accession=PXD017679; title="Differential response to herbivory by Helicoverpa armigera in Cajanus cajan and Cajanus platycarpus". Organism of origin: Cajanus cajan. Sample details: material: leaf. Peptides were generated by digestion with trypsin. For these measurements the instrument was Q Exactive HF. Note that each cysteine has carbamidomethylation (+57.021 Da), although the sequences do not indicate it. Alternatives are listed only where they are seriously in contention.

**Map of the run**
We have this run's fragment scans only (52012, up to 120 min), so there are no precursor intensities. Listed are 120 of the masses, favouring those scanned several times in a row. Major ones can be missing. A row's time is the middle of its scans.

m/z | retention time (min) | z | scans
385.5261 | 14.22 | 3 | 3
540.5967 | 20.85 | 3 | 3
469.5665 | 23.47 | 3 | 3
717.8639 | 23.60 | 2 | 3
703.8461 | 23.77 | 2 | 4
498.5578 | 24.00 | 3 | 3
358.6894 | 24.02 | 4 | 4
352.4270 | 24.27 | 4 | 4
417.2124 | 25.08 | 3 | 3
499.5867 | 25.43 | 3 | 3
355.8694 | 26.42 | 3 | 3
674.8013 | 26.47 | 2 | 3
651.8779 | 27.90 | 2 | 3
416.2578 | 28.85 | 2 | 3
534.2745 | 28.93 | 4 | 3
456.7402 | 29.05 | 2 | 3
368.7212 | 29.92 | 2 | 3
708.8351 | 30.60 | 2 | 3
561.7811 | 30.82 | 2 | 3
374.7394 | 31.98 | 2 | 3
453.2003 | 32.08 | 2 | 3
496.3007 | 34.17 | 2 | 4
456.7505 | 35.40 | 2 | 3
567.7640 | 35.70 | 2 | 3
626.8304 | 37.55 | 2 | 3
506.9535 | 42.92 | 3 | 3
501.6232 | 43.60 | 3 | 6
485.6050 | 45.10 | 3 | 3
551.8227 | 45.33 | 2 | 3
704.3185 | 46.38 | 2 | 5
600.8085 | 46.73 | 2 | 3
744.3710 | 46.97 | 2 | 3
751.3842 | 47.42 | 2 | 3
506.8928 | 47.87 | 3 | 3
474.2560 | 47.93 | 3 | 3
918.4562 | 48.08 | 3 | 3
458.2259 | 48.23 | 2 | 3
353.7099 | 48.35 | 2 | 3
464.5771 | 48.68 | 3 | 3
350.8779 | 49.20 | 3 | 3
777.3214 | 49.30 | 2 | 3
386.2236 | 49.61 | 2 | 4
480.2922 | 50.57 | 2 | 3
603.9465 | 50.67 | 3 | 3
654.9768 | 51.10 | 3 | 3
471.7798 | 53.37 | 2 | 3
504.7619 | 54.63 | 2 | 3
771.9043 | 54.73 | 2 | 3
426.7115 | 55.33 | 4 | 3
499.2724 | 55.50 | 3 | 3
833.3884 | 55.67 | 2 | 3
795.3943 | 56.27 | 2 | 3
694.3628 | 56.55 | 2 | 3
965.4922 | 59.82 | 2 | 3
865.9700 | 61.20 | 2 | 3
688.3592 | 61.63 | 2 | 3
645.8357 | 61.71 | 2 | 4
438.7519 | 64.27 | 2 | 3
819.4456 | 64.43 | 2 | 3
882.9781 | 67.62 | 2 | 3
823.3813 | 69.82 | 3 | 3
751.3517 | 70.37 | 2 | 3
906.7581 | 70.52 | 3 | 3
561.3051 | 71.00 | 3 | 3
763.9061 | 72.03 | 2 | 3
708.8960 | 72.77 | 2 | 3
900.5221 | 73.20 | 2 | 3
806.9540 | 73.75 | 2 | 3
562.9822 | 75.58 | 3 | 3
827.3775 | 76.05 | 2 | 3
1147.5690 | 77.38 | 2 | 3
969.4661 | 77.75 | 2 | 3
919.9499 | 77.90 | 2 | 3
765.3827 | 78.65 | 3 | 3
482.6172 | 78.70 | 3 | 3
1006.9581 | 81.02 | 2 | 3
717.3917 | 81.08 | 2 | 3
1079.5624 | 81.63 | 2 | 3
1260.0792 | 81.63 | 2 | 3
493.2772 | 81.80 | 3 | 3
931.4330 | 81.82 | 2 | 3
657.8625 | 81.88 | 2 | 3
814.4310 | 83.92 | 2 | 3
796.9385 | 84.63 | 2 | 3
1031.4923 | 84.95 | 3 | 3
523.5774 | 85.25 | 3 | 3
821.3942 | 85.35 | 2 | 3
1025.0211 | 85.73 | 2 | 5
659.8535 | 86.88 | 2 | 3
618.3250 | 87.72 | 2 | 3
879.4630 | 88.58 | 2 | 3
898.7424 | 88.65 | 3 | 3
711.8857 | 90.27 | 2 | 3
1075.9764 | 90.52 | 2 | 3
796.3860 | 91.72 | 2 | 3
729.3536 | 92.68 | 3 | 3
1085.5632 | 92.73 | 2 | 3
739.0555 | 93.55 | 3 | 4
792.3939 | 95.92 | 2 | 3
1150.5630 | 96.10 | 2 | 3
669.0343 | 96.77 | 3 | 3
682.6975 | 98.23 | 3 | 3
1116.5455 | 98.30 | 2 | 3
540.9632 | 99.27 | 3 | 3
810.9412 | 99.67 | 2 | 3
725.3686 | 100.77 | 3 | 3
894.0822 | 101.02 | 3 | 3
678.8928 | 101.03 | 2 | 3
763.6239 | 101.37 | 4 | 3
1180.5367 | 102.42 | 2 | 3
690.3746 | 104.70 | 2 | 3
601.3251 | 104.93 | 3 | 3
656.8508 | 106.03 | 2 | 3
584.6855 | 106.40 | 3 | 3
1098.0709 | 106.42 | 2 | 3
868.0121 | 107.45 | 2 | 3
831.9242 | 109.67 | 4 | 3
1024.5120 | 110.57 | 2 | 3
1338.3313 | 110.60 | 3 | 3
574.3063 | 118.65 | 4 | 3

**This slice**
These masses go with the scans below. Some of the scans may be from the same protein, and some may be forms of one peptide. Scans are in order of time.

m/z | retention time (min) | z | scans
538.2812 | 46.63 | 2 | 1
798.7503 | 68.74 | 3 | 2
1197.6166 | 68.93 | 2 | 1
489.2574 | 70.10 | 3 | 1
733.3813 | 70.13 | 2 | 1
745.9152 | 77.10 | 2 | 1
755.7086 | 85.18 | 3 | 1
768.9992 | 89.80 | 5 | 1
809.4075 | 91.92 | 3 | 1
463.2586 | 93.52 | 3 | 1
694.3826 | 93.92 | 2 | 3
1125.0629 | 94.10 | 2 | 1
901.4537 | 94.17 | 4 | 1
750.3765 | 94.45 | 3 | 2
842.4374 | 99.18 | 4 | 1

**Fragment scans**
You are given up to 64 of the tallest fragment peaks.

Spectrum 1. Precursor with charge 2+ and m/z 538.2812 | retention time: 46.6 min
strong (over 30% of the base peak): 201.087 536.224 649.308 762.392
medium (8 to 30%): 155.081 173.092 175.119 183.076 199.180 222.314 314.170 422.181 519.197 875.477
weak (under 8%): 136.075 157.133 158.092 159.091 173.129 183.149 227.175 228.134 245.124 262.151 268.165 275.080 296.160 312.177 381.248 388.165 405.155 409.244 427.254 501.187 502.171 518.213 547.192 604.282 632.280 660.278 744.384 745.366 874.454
Peaks accounted for: 175.119 = y1 | 262.151 = y2 | 422.181 = y3 | 536.224 = y4 | 649.308 = y5 | 762.392 = y6 | 875.477 = y7 | 201.087 = b2 | 314.170 = b3 | 427.254 = b4 | 158.092 = y1-NH3 | 245.124 = y2-NH3 | 405.155 = y3-NH3 | 518.213 = y4-H2O | 519.197 = y4-NH3 | 632.280 = y5-NH3 | 744.384 = y6-H2O | 745.366 = y6-NH3 | 183.076 = b2-H2O | 296.160 = b3-H2O | 409.244 = b4-H2O | 173.092 = a2 | 199.180 = internal-IL-CO | 227.175 = internal-IL | 228.134 = internal-IN | 275.080 = internal-NC | 388.165 = internal-INC
Sequences that fit:
1. EAILINCSR (confidence 99%)

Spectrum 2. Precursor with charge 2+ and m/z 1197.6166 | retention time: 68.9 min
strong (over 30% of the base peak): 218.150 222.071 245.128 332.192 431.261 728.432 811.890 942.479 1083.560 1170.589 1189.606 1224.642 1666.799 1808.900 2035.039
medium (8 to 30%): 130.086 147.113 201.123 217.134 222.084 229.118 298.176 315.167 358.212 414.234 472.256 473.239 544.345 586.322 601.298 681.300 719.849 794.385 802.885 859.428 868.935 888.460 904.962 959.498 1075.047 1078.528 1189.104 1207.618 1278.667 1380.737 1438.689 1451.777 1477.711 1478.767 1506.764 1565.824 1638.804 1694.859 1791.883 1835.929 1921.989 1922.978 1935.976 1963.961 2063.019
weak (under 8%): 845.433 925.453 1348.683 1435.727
Peaks accounted for: 147.113 = y1 | 218.150 = y2 | 332.192 = y3 | 431.261 = y4 | 544.345 = y5 | 728.432 = y7 | 888.460 = y8 | 959.498 = y9 | 1224.642 = y12 | 1380.737 = y13 | 1451.777 = y14 | 1565.824 = y15 | 1694.859 = y16 | 1808.900 = y17 | 904.962 = y17++ | 1921.989 = y18 | 1083.560 = y20++ | 229.118 = b2 | 473.239 = b4 | 586.322 = b5 | 1170.589 = b10 | 1435.727 = b13 | 1506.764 = b14 | 1666.799 = b15 | 1963.961 = b18 | 2063.019 = b19 | 130.086 = y1-NH3 | 315.167 = y3-NH3 | 414.234 = y4-NH3 | 1207.618 = y12-NH3 | 1791.883 = y17-NH3 | 1075.047 = y20-NH3++ | 201.123 = a2 | 298.176 = a3 | 1478.767 = a14 | 1638.804 = a15 | 1935.976 = a18 | 2035.039 = a19 | 1189.104 = precursor-NH3++ | 217.134 = internal-PF-CO | 245.128 = internal-PF | 358.212 = internal-PFL | 472.256 = internal-PFLN | 601.298 = internal-PFLNE | 1189.606 = precursor-NH3++ iso1 | 1922.978 = y18 iso1
Sequences that fit:
1. VEPFLNENARPPAACPSIVNAK (confidence 99%)

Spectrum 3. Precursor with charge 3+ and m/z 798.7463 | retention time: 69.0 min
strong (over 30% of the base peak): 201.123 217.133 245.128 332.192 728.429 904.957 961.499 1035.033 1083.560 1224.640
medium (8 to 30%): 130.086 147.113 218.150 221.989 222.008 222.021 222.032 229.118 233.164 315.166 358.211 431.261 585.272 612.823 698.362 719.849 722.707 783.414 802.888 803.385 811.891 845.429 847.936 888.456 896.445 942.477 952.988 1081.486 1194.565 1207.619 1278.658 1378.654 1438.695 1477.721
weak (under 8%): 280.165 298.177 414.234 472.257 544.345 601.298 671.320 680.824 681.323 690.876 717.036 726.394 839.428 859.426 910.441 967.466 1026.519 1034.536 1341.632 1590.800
The same neutral mass as scan 2, in a different charge state and at about the same time. The peaks in common include scan 2's y3, y4, y5, y7, y8, y12, y17++ and y20++.
Peaks accounted for: 147.113 = y1 | 218.150 = y2 | 332.192 = y3 | 431.261 = y4 | 544.345 = y5 | 728.429 = y7 | 888.456 = y8 | 1224.640 = y12 | 612.823 = y12++ | 690.876 = y13++ | 726.394 = y14++ | 783.414 = y15++ | 847.936 = y16++ | 904.957 = y17++ | 961.499 = y18++ | 1035.033 = y19++ | 1083.560 = y20++ | 722.707 = y20+++ | 229.118 = b2 | 130.086 = y1-NH3 | 315.166 = y3-NH3 | 414.234 = y4-NH3 | 942.477 = y9-NH3 | 1207.619 = y12-NH3 | 839.428 = y16-NH3++ | 896.445 = y17-NH3++ | 952.988 = y18-NH3++ | 1026.519 = y19-NH3++ | 201.123 = a2 | 298.177 = a3 | 217.133 = internal-PF-CO | 245.128 = internal-PF | 358.211 = internal-PFL | 472.257 = internal-PFLN | 601.298 = internal-PFLNE
Sequences that fit:
1. VEPFLNENARPPAACPSIVNAK (confidence 99%)

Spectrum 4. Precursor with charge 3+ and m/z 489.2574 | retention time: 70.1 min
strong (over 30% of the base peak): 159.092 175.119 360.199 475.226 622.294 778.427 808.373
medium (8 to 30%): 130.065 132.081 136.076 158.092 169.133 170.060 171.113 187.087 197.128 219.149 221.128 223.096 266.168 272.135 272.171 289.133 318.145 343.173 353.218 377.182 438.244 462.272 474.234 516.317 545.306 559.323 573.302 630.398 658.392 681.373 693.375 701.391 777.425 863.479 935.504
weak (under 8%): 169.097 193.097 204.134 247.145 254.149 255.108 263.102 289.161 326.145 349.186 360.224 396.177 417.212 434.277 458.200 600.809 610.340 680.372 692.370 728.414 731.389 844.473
Peaks accounted for: 175.119 = y1 | 289.161 = y2 | 360.199 = y3 | 475.226 = y4 | 622.294 = y5 | 808.373 = y6 | 462.272 = b4 | 559.323 = b5 | 658.392 = b6 | 844.473 = b7 | 158.092 = y1-NH3 | 272.135 = y2-NH3 | 343.173 = y3-NH3 | 458.200 = y4-NH3 | 396.177 = y6-NH3++ | 434.277 = a4 | 630.398 = a6 | 169.133 = internal-PV-CO | 197.128 = internal-PV | 263.102 = internal-FD | 318.145 = internal-GYP | 349.186 = internal-KGY | 417.212 = internal-GYPV | 136.076 = imm. Y | 159.092 = imm. W
Sequences that fit:
1. IKGYPVWFDANR (confidence 99%)

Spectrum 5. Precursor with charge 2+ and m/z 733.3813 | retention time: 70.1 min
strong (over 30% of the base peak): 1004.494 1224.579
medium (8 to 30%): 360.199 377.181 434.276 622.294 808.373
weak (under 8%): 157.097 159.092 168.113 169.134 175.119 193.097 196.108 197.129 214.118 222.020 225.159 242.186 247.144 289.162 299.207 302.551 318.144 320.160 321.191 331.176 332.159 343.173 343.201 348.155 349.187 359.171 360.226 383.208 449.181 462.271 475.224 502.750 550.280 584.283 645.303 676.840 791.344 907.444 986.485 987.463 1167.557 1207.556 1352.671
Same neutral mass as scan 4, in a different charge state and at about the same time. The peaks in common include that scan's b4, y1, y2, y3, y4, y5 and y6.
Peaks accounted for: 175.119 = y1 | 289.162 = y2 | 360.199 = y3 | 475.224 = y4 | 622.294 = y5 | 808.373 = y6 | 907.444 = y7 | 1004.494 = y8 | 502.750 = y8++ | 1167.557 = y9 | 584.283 = y9++ | 1224.579 = y10 | 1352.671 = y11 | 676.840 = y11++ | 242.186 = b2 | 299.207 = b3 | 462.271 = b4 | 343.173 = y3-NH3 | 791.344 = y6-NH3 | 986.485 = y8-H2O | 987.463 = y8-NH3 | 1207.556 = y10-NH3 | 225.159 = b2-NH3 | 434.276 = a4 | 169.134 = internal-PV-CO | 197.129 = internal-PV | 318.144 = internal-GYP | 349.187 = internal-KGY | 383.208 = internal-PVW | 449.181 = internal-WFD | 645.303 = internal-PVWFD | 159.092 = imm. W
Sequences that fit:
1. IKGYPVWFDANR (confidence 99%)

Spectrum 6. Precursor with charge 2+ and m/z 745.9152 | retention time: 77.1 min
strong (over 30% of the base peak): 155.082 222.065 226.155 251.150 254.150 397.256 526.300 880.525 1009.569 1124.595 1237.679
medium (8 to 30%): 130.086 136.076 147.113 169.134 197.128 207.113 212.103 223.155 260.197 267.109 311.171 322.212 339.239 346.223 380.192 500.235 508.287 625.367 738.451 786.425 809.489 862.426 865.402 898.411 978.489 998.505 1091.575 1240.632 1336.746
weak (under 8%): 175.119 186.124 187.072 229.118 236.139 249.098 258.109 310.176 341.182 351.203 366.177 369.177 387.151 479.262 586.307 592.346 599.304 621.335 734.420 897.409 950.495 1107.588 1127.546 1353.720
Peaks accounted for: 147.113 = y1 | 260.197 = y2 | 397.256 = y3 | 526.300 = y4 | 625.367 = y5 | 738.451 = y6 | 809.489 = y7 | 880.525 = y8 | 1009.569 = y9 | 1124.595 = y10 | 1237.679 = y11 | 1336.746 = y12 | 155.082 = b2 | 254.150 = b3 | 130.086 = y1-NH3 | 508.287 = y4-H2O | 236.139 = b3-H2O | 226.155 = a3 | 169.134 = internal-PV-CO | 197.128 = internal-PV | 223.155 = internal-HL-CO | 229.118 = internal-ID | 249.098 = internal-EH-H2O | 251.150 = internal-HL | 267.109 = internal-EH | 366.177 = internal-VEH | 380.192 = internal-EHL | 387.151 = internal-DEAA | 479.262 = internal-LVEH
Sequences that fit:
1. GPVIDEAALVEHLK (confidence 99%)

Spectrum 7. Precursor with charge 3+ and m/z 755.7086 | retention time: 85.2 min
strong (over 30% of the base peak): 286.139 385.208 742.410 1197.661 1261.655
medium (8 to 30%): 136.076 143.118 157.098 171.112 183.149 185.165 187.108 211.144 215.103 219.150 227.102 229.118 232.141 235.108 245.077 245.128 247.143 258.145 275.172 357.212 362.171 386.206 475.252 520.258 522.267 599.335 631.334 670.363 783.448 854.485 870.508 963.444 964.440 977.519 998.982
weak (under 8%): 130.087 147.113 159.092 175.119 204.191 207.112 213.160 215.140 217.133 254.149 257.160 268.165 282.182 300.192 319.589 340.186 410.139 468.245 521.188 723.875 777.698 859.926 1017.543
Peaks accounted for: 147.113 = y1 | 275.172 = y2 | 475.252 = y4 | 742.410 = y7 | 870.508 = y8 | 1017.543 = y9 | 1261.655 = y11 | 157.098 = b2 | 385.208 = b4 | 130.087 = y1-NH3 | 257.160 = y2-H2O | 258.145 = y2-NH3 | 386.206 = y3-H2O | 1197.661 = y11-CH4SO | 357.212 = a4 | 268.165 = internal-PGL | 286.139 = internal-GLD | 362.171 = internal-DVF | 468.245 = internal-PGLAE | 520.258 = internal-PFM[Oxidation]K | 521.188 = internal-FEDE
Sequences that fit:
1. VGLDVFEDEPFM[Oxidation]KPGLAEQK (confidence 98%)

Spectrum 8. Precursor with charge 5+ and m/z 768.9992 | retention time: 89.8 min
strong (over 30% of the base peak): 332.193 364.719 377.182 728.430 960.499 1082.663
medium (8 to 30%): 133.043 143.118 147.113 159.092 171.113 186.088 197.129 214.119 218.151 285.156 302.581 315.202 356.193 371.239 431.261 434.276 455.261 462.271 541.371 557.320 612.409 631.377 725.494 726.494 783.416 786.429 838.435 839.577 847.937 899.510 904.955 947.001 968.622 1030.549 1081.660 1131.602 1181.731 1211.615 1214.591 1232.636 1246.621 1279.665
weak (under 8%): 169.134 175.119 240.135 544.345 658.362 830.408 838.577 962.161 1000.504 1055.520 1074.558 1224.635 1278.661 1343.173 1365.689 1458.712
Relative to scan 2, this peptide measures about 1446.74 Da heavier. The peaks in common include that scan's y1, y2, y3, y4, y5, y7, y12 and y17++.
Peaks accounted for: 147.113 = y1 | 218.151 = y2 | 332.193 = y3 | 431.261 = y4 | 544.345 = y5 | 631.377 = y6 | 728.430 = y7 | 364.719 = y7++ | 1224.635 = y12 | 783.416 = y15++ | 847.937 = y16++ | 904.955 = y17++ | 462.271 = b4 | 838.435 = b14++ | 960.499 = b16++ | 1074.558 = y20-H2O++ | 434.276 = a4 | 240.135 = internal-PAA | 285.156 = internal-VNA | 133.043 = imm. C(cam) | 159.092 = imm. W
Sequences that fit:
1. IKGYPVWFDANRVEPFLNENARPPAACPSIVNAK (confidence 90%)

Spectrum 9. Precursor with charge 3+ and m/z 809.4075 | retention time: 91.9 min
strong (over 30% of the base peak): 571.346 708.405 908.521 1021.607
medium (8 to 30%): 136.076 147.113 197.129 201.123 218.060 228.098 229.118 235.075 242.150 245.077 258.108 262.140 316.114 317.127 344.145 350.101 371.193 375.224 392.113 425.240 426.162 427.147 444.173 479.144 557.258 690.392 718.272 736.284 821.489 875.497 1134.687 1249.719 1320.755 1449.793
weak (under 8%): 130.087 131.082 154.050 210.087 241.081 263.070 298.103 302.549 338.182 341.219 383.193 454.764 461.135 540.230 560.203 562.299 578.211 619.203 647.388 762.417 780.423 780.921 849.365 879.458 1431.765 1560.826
Peaks accounted for: 147.113 = y1 | 262.140 = y2 | 375.224 = y3 | 571.346 = y5 | 708.405 = y6 | 821.489 = y7 | 908.521 = y8 | 454.764 = y8++ | 1021.607 = y9 | 1134.687 = y10 | 1249.719 = y11 | 1320.755 = y12 | 1449.793 = y13 | 736.284 = b7 | 849.365 = b8 | 130.087 = y1-NH3 | 690.392 = y6-H2O | 1560.826 = y14-NH3 | 780.423 = y14-H2O++ | 780.921 = y14-NH3++ | 228.098 = b3-H2O | 444.173 = b5-CH4SO | 619.203 = b6-H2O | 718.272 = b7-H2O | 131.082 = a2 | 197.129 = internal-PV | 201.123 = internal-IS | 229.118 = internal-EV | 235.075 = internal-SM[Oxidation] | 242.150 = internal-LQ | 245.077 = internal-DE | 258.108 = internal-QE | 263.070 = internal-M[Oxidation]D | 298.103 = internal-EAD-H2O | 316.114 = internal-EAD | 338.182 = internal-SLH | 341.219 = internal-VLQ | 344.145 = internal-DEV | 350.101 = internal-SM[Oxidation]D | 371.193 = internal-LQE | 392.113 = internal-M[Oxidation]DE | 425.240 = internal-PVLD | 479.144 = internal-SM[Oxidation]DE
Sequences that fit:
1. ASSM[Oxidation]DEVLQEADIISLHPVLDK (confidence 99%)

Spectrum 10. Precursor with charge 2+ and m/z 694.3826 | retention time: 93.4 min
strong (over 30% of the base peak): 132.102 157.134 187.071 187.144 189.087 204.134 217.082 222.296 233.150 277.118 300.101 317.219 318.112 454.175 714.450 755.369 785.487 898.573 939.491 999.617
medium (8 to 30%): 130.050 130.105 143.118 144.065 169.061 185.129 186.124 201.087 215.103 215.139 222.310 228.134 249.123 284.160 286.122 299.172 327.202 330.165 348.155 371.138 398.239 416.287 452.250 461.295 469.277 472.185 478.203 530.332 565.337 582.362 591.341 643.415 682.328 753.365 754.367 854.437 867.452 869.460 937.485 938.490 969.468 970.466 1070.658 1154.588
Peaks accounted for: 204.134 = y2 | 317.219 = y3 | 416.287 = y4 | 530.332 = y5 | 643.415 = y6 | 714.450 = y7 | 785.487 = y8 | 898.573 = y9 | 999.617 = y10 | 1070.658 = y11 | 187.071 = b2 | 318.112 = b3 | 186.124 = y2-H2O | 169.061 = b2-H2O | 300.101 = b3-H2O | 371.138 = b4-H2O | 472.185 = b5-H2O | 299.172 = internal-ALN | 327.202 = internal-LNV | 398.239 = internal-ALNV
Sequences that fit:
1. EGMATLAALNVLGK (confidence 99%)

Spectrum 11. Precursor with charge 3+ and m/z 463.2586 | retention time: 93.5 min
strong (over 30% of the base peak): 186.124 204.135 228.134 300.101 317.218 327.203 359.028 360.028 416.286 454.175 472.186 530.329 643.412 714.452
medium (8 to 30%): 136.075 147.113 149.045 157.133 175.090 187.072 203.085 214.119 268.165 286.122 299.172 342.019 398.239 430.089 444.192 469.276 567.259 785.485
Same neutral mass as scan 10, at another charge and at about the same time. Shared peaks include scan 10's b2, y2, y3, y4, y5, y6, y7 and y8.
Peaks accounted for: 147.113 = y1 | 204.135 = y2 | 317.218 = y3 | 416.286 = y4 | 530.329 = y5 | 643.412 = y6 | 714.452 = y7 | 785.485 = y8 | 187.072 = b2 | 186.124 = y2-H2O | 300.101 = b3-H2O | 472.186 = b5-H2O | 175.090 = internal-MA-CO | 203.085 = internal-MA | 214.119 = internal-NV | 228.134 = internal-LN | 299.172 = internal-ALN | 327.203 = internal-LNV | 398.239 = internal-ALNV
Sequences that fit:
1. EGMATLAALNVLGK (confidence 99%)

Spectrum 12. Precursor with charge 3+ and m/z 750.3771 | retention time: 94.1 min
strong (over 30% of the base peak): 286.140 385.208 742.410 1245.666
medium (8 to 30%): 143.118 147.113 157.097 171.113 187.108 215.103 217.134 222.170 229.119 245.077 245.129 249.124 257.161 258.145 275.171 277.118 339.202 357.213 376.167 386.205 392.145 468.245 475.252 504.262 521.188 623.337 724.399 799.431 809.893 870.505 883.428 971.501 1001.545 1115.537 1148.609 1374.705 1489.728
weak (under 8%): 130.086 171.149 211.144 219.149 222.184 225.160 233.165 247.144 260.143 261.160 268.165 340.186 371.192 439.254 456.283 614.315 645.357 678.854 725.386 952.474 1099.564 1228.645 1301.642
Relative to scan 7, this peptide measures about 15.99 Da lighter. The peaks in common include scan 7's b2, b4, y1, y2, y4, y7 and y8. Moved by the same mass: that scan's y9 to 1001.545, y11 to 1245.666.
Peaks accounted for: 147.113 = y1 | 275.171 = y2 | 475.252 = y4 | 645.357 = y6 | 742.410 = y7 | 870.505 = y8 | 1001.545 = y9 | 1148.609 = y10 | 1245.666 = y11 | 623.337 = y11++ | 1374.705 = y12 | 1489.728 = y13 | 809.893 = y14++ | 883.428 = y15++ | 157.097 = b2 | 385.208 = b4 | 130.086 = y1-NH3 | 257.161 = y2-H2O | 258.145 = y2-NH3 | 386.205 = y3-H2O | 724.399 = y7-H2O | 725.386 = y7-NH3 | 1228.645 = y11-NH3 | 678.854 = y12-H2O++ | 357.213 = a4 | 143.118 = internal-GL-CO | 171.113 = internal-GL | 187.108 = internal-DV-CO | 215.103 = internal-DV | 217.134 = internal-PF-CO | 219.149 = internal-VF-CO | 229.119 = internal-LD | 245.077 = internal-ED | 245.129 = internal-PF | 247.144 = internal-VF | 249.124 = internal-FE-CO | 260.143 = internal-MK | 268.165 = internal-PGL | 277.118 = internal-FE | 286.140 = internal-GLD | 339.202 = internal-PGLA | 371.192 = internal-GLAE | 376.167 = internal-PFM | 392.145 = internal-FED | 468.245 = internal-PGLAE | 504.262 = internal-PFMK | 521.188 = internal-FEDE
Sequences that fit:
1. VGLDVFEDEPFMKPGLAEQK (confidence 99%)

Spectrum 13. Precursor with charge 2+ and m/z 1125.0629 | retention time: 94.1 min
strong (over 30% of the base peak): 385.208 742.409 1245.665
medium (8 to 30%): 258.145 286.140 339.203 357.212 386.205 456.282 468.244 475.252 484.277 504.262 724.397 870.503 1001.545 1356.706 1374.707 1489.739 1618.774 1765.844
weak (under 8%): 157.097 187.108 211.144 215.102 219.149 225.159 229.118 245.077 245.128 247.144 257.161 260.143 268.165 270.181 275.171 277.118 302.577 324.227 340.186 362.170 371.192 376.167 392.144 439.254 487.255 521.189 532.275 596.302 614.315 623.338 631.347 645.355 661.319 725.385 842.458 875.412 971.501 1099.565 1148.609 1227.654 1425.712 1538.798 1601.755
The same neutral mass as scan 12, in a different charge state and at about the same time. Recurring here: scan 12's y7, y8, y9, y10, y11, y11++, y12 and y13.
Peaks accounted for: 275.171 = y2 | 475.252 = y4 | 645.355 = y6 | 742.409 = y7 | 870.503 = y8 | 1001.545 = y9 | 1148.609 = y10 | 1245.665 = y11 | 623.338 = y11++ | 1374.707 = y12 | 1489.739 = y13 | 1618.774 = y14 | 1765.844 = y15 | 157.097 = b2 | 270.181 = b3 | 385.208 = b4 | 484.277 = b5 | 631.347 = b6 | 875.412 = b8 | 257.161 = y2-H2O | 258.145 = y2-NH3 | 386.205 = y3-H2O | 724.397 = y7-H2O | 725.385 = y7-NH3 | 1227.654 = y11-H2O | 1356.706 = y12-H2O | 1601.755 = y14-NH3 | 357.212 = a4 | 456.282 = a5 | 187.108 = internal-DV-CO | 215.102 = internal-DV | 219.149 = internal-VF-CO | 229.118 = internal-LD | 245.077 = internal-ED | 245.128 = internal-PF | 247.144 = internal-VF | 260.143 = internal-MK | 268.165 = internal-PGL | 277.118 = internal-FE | 286.140 = internal-GLD | 339.203 = internal-PGLA | 362.170 = internal-DVF | 371.192 = internal-GLAE | 376.167 = internal-PFM | 392.144 = internal-FED | 468.244 = internal-PGLAE | 504.262 = internal-PFMK | 521.189 = internal-FEDE | 596.302 = internal-PGLAEQ
Sequences that fit:
1. VGLDVFEDEPFMKPGLAEQK (confidence 99%)

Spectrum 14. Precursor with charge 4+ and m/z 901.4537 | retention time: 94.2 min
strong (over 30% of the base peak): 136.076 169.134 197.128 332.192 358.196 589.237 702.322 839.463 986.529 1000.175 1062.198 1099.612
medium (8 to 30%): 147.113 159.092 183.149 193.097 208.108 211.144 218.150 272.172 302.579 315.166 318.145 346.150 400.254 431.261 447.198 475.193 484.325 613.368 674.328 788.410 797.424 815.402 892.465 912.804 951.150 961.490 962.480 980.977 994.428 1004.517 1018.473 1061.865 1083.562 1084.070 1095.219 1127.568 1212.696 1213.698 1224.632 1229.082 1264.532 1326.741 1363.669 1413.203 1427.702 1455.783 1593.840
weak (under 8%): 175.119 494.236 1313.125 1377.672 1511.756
Peaks accounted for: 147.113 = y1 | 218.150 = y2 | 332.192 = y3 | 431.261 = y4 | 1224.632 = y12 | 961.490 = y18++ | 1083.562 = y20++ | 1061.865 = y28+++ | 318.145 = b3 | 315.166 = y3-NH3 | 613.368 = y6-H2O | 193.097 = a2 | 136.076 = imm. Y | 159.092 = imm. W | 1062.198 = y28+++ iso1 | 1084.070 = y20++ iso1
Sequences that fit:
1. GYPVWFDANRVEPFLNENARPPAACPSIVNAK via the M+3 peak (confidence 85%)

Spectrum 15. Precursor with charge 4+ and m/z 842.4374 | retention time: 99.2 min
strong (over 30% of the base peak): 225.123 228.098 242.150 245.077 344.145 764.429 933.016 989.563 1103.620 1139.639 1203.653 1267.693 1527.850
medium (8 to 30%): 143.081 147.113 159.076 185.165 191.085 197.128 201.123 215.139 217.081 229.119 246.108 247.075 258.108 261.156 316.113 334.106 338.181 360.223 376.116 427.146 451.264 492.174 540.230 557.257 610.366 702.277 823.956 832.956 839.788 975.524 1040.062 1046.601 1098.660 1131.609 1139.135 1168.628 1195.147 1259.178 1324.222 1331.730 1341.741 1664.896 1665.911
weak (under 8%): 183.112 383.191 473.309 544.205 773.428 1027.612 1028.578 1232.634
Peaks accounted for: 147.113 = y1 | 261.156 = y2 | 360.223 = y3 | 473.309 = y4 | 610.366 = y5 | 773.428 = y6 | 975.524 = y8 | 1103.620 = y9 | 1331.730 = y11 | 1527.850 = y13 | 764.429 = y13++ | 1664.896 = y14 | 832.956 = y14++ | 933.016 = y16++ | 989.563 = y17++ | 1139.135 = y20++ | 1203.653 = y21++ | 1267.693 = y22++ | 1324.222 = y23++ | 159.076 = b2 | 246.108 = b3 | 492.174 = b5 | 823.956 = y14-H2O++ | 1195.147 = y21-NH3++ | 1259.178 = y22-NH3++ | 228.098 = b3-H2O | 702.277 = b7-H2O | 183.112 = internal-IS-H2O | 197.128 = internal-PV | 201.123 = internal-IS | 217.081 = internal-DE-CO | 229.119 = internal-EV | 242.150 = internal-LQ | 245.077 = internal-DE | 247.075 = internal-MD | 258.108 = internal-QE | 316.113 = internal-EAD | 334.106 = internal-SMD | 338.181 = internal-SLH | 344.145 = internal-DEV | 376.116 = internal-MDE | 451.264 = internal-ISLH
Sequences that fit:
1. ASSMDEVLQEADIISLHPVLDKTTYHLVNK (confidence 99%)

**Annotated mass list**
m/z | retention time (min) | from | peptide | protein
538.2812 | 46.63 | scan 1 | EAILINCSR | glycerate dehydrogenase (A0A151TQ93)
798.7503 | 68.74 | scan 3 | VEPFLNENARPPAACPSIVNAK | glycerate dehydrogenase (A0A151TQ93)
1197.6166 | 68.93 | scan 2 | VEPFLNENARPPAACPSIVNAK | glycerate dehydrogenase (A0A151TQ93)
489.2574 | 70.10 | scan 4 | IKGYPVWFDANR | glycerate dehydrogenase (A0A151TQ93)
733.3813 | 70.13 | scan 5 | IKGYPVWFDANR | glycerate dehydrogenase (A0A151TQ93)
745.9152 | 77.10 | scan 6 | GPVIDEAALVEHLK | glycerate dehydrogenase (A0A151TQ93)
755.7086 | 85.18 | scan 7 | VGLDVFEDEPFM[Oxidation]KPGLAEQK | glycerate dehydrogenase (A0A151TQ93)
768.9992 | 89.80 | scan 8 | IKGYPVWFDANRVEPFLNENARPPAACPSIVNAK | glycerate dehydrogenase (A0A151TQ93)
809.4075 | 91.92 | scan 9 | ASSM[Oxidation]DEVLQEADIISLHPVLDK | glycerate dehydrogenase (A0A151TQ93)
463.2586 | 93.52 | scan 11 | EGMATLAALNVLGK | glycerate dehydrogenase (A0A151TQ93)
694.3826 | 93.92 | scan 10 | EGMATLAALNVLGK | glycerate dehydrogenase (A0A151TQ93)
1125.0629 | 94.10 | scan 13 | VGLDVFEDEPFMKPGLAEQK | glycerate dehydrogenase (A0A151TQ93)
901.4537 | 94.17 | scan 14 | GYPVWFDANRVEPFLNENARPPAACPSIVNAK via the M+3 peak | glycerate dehydrogenase (A0A151TQ93)
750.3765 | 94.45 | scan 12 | VGLDVFEDEPFMKPGLAEQK | glycerate dehydrogenase (A0A151TQ93)
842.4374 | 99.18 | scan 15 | ASSMDEVLQEADIISLHPVLDKTTYHLVNK | glycerate dehydrogenase (A0A151TQ93)

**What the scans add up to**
- Scans 1, 2, 3, 4, 5, 6, 7, 8, 9, 10, 11, 12, 13, 14 and 15: 10 peptides of glycerate dehydrogenase (KK1_008367, A0A151TQ93). These scans cover residues 232-261, 272-294, 301-320 and 337-384 of its 407 residues.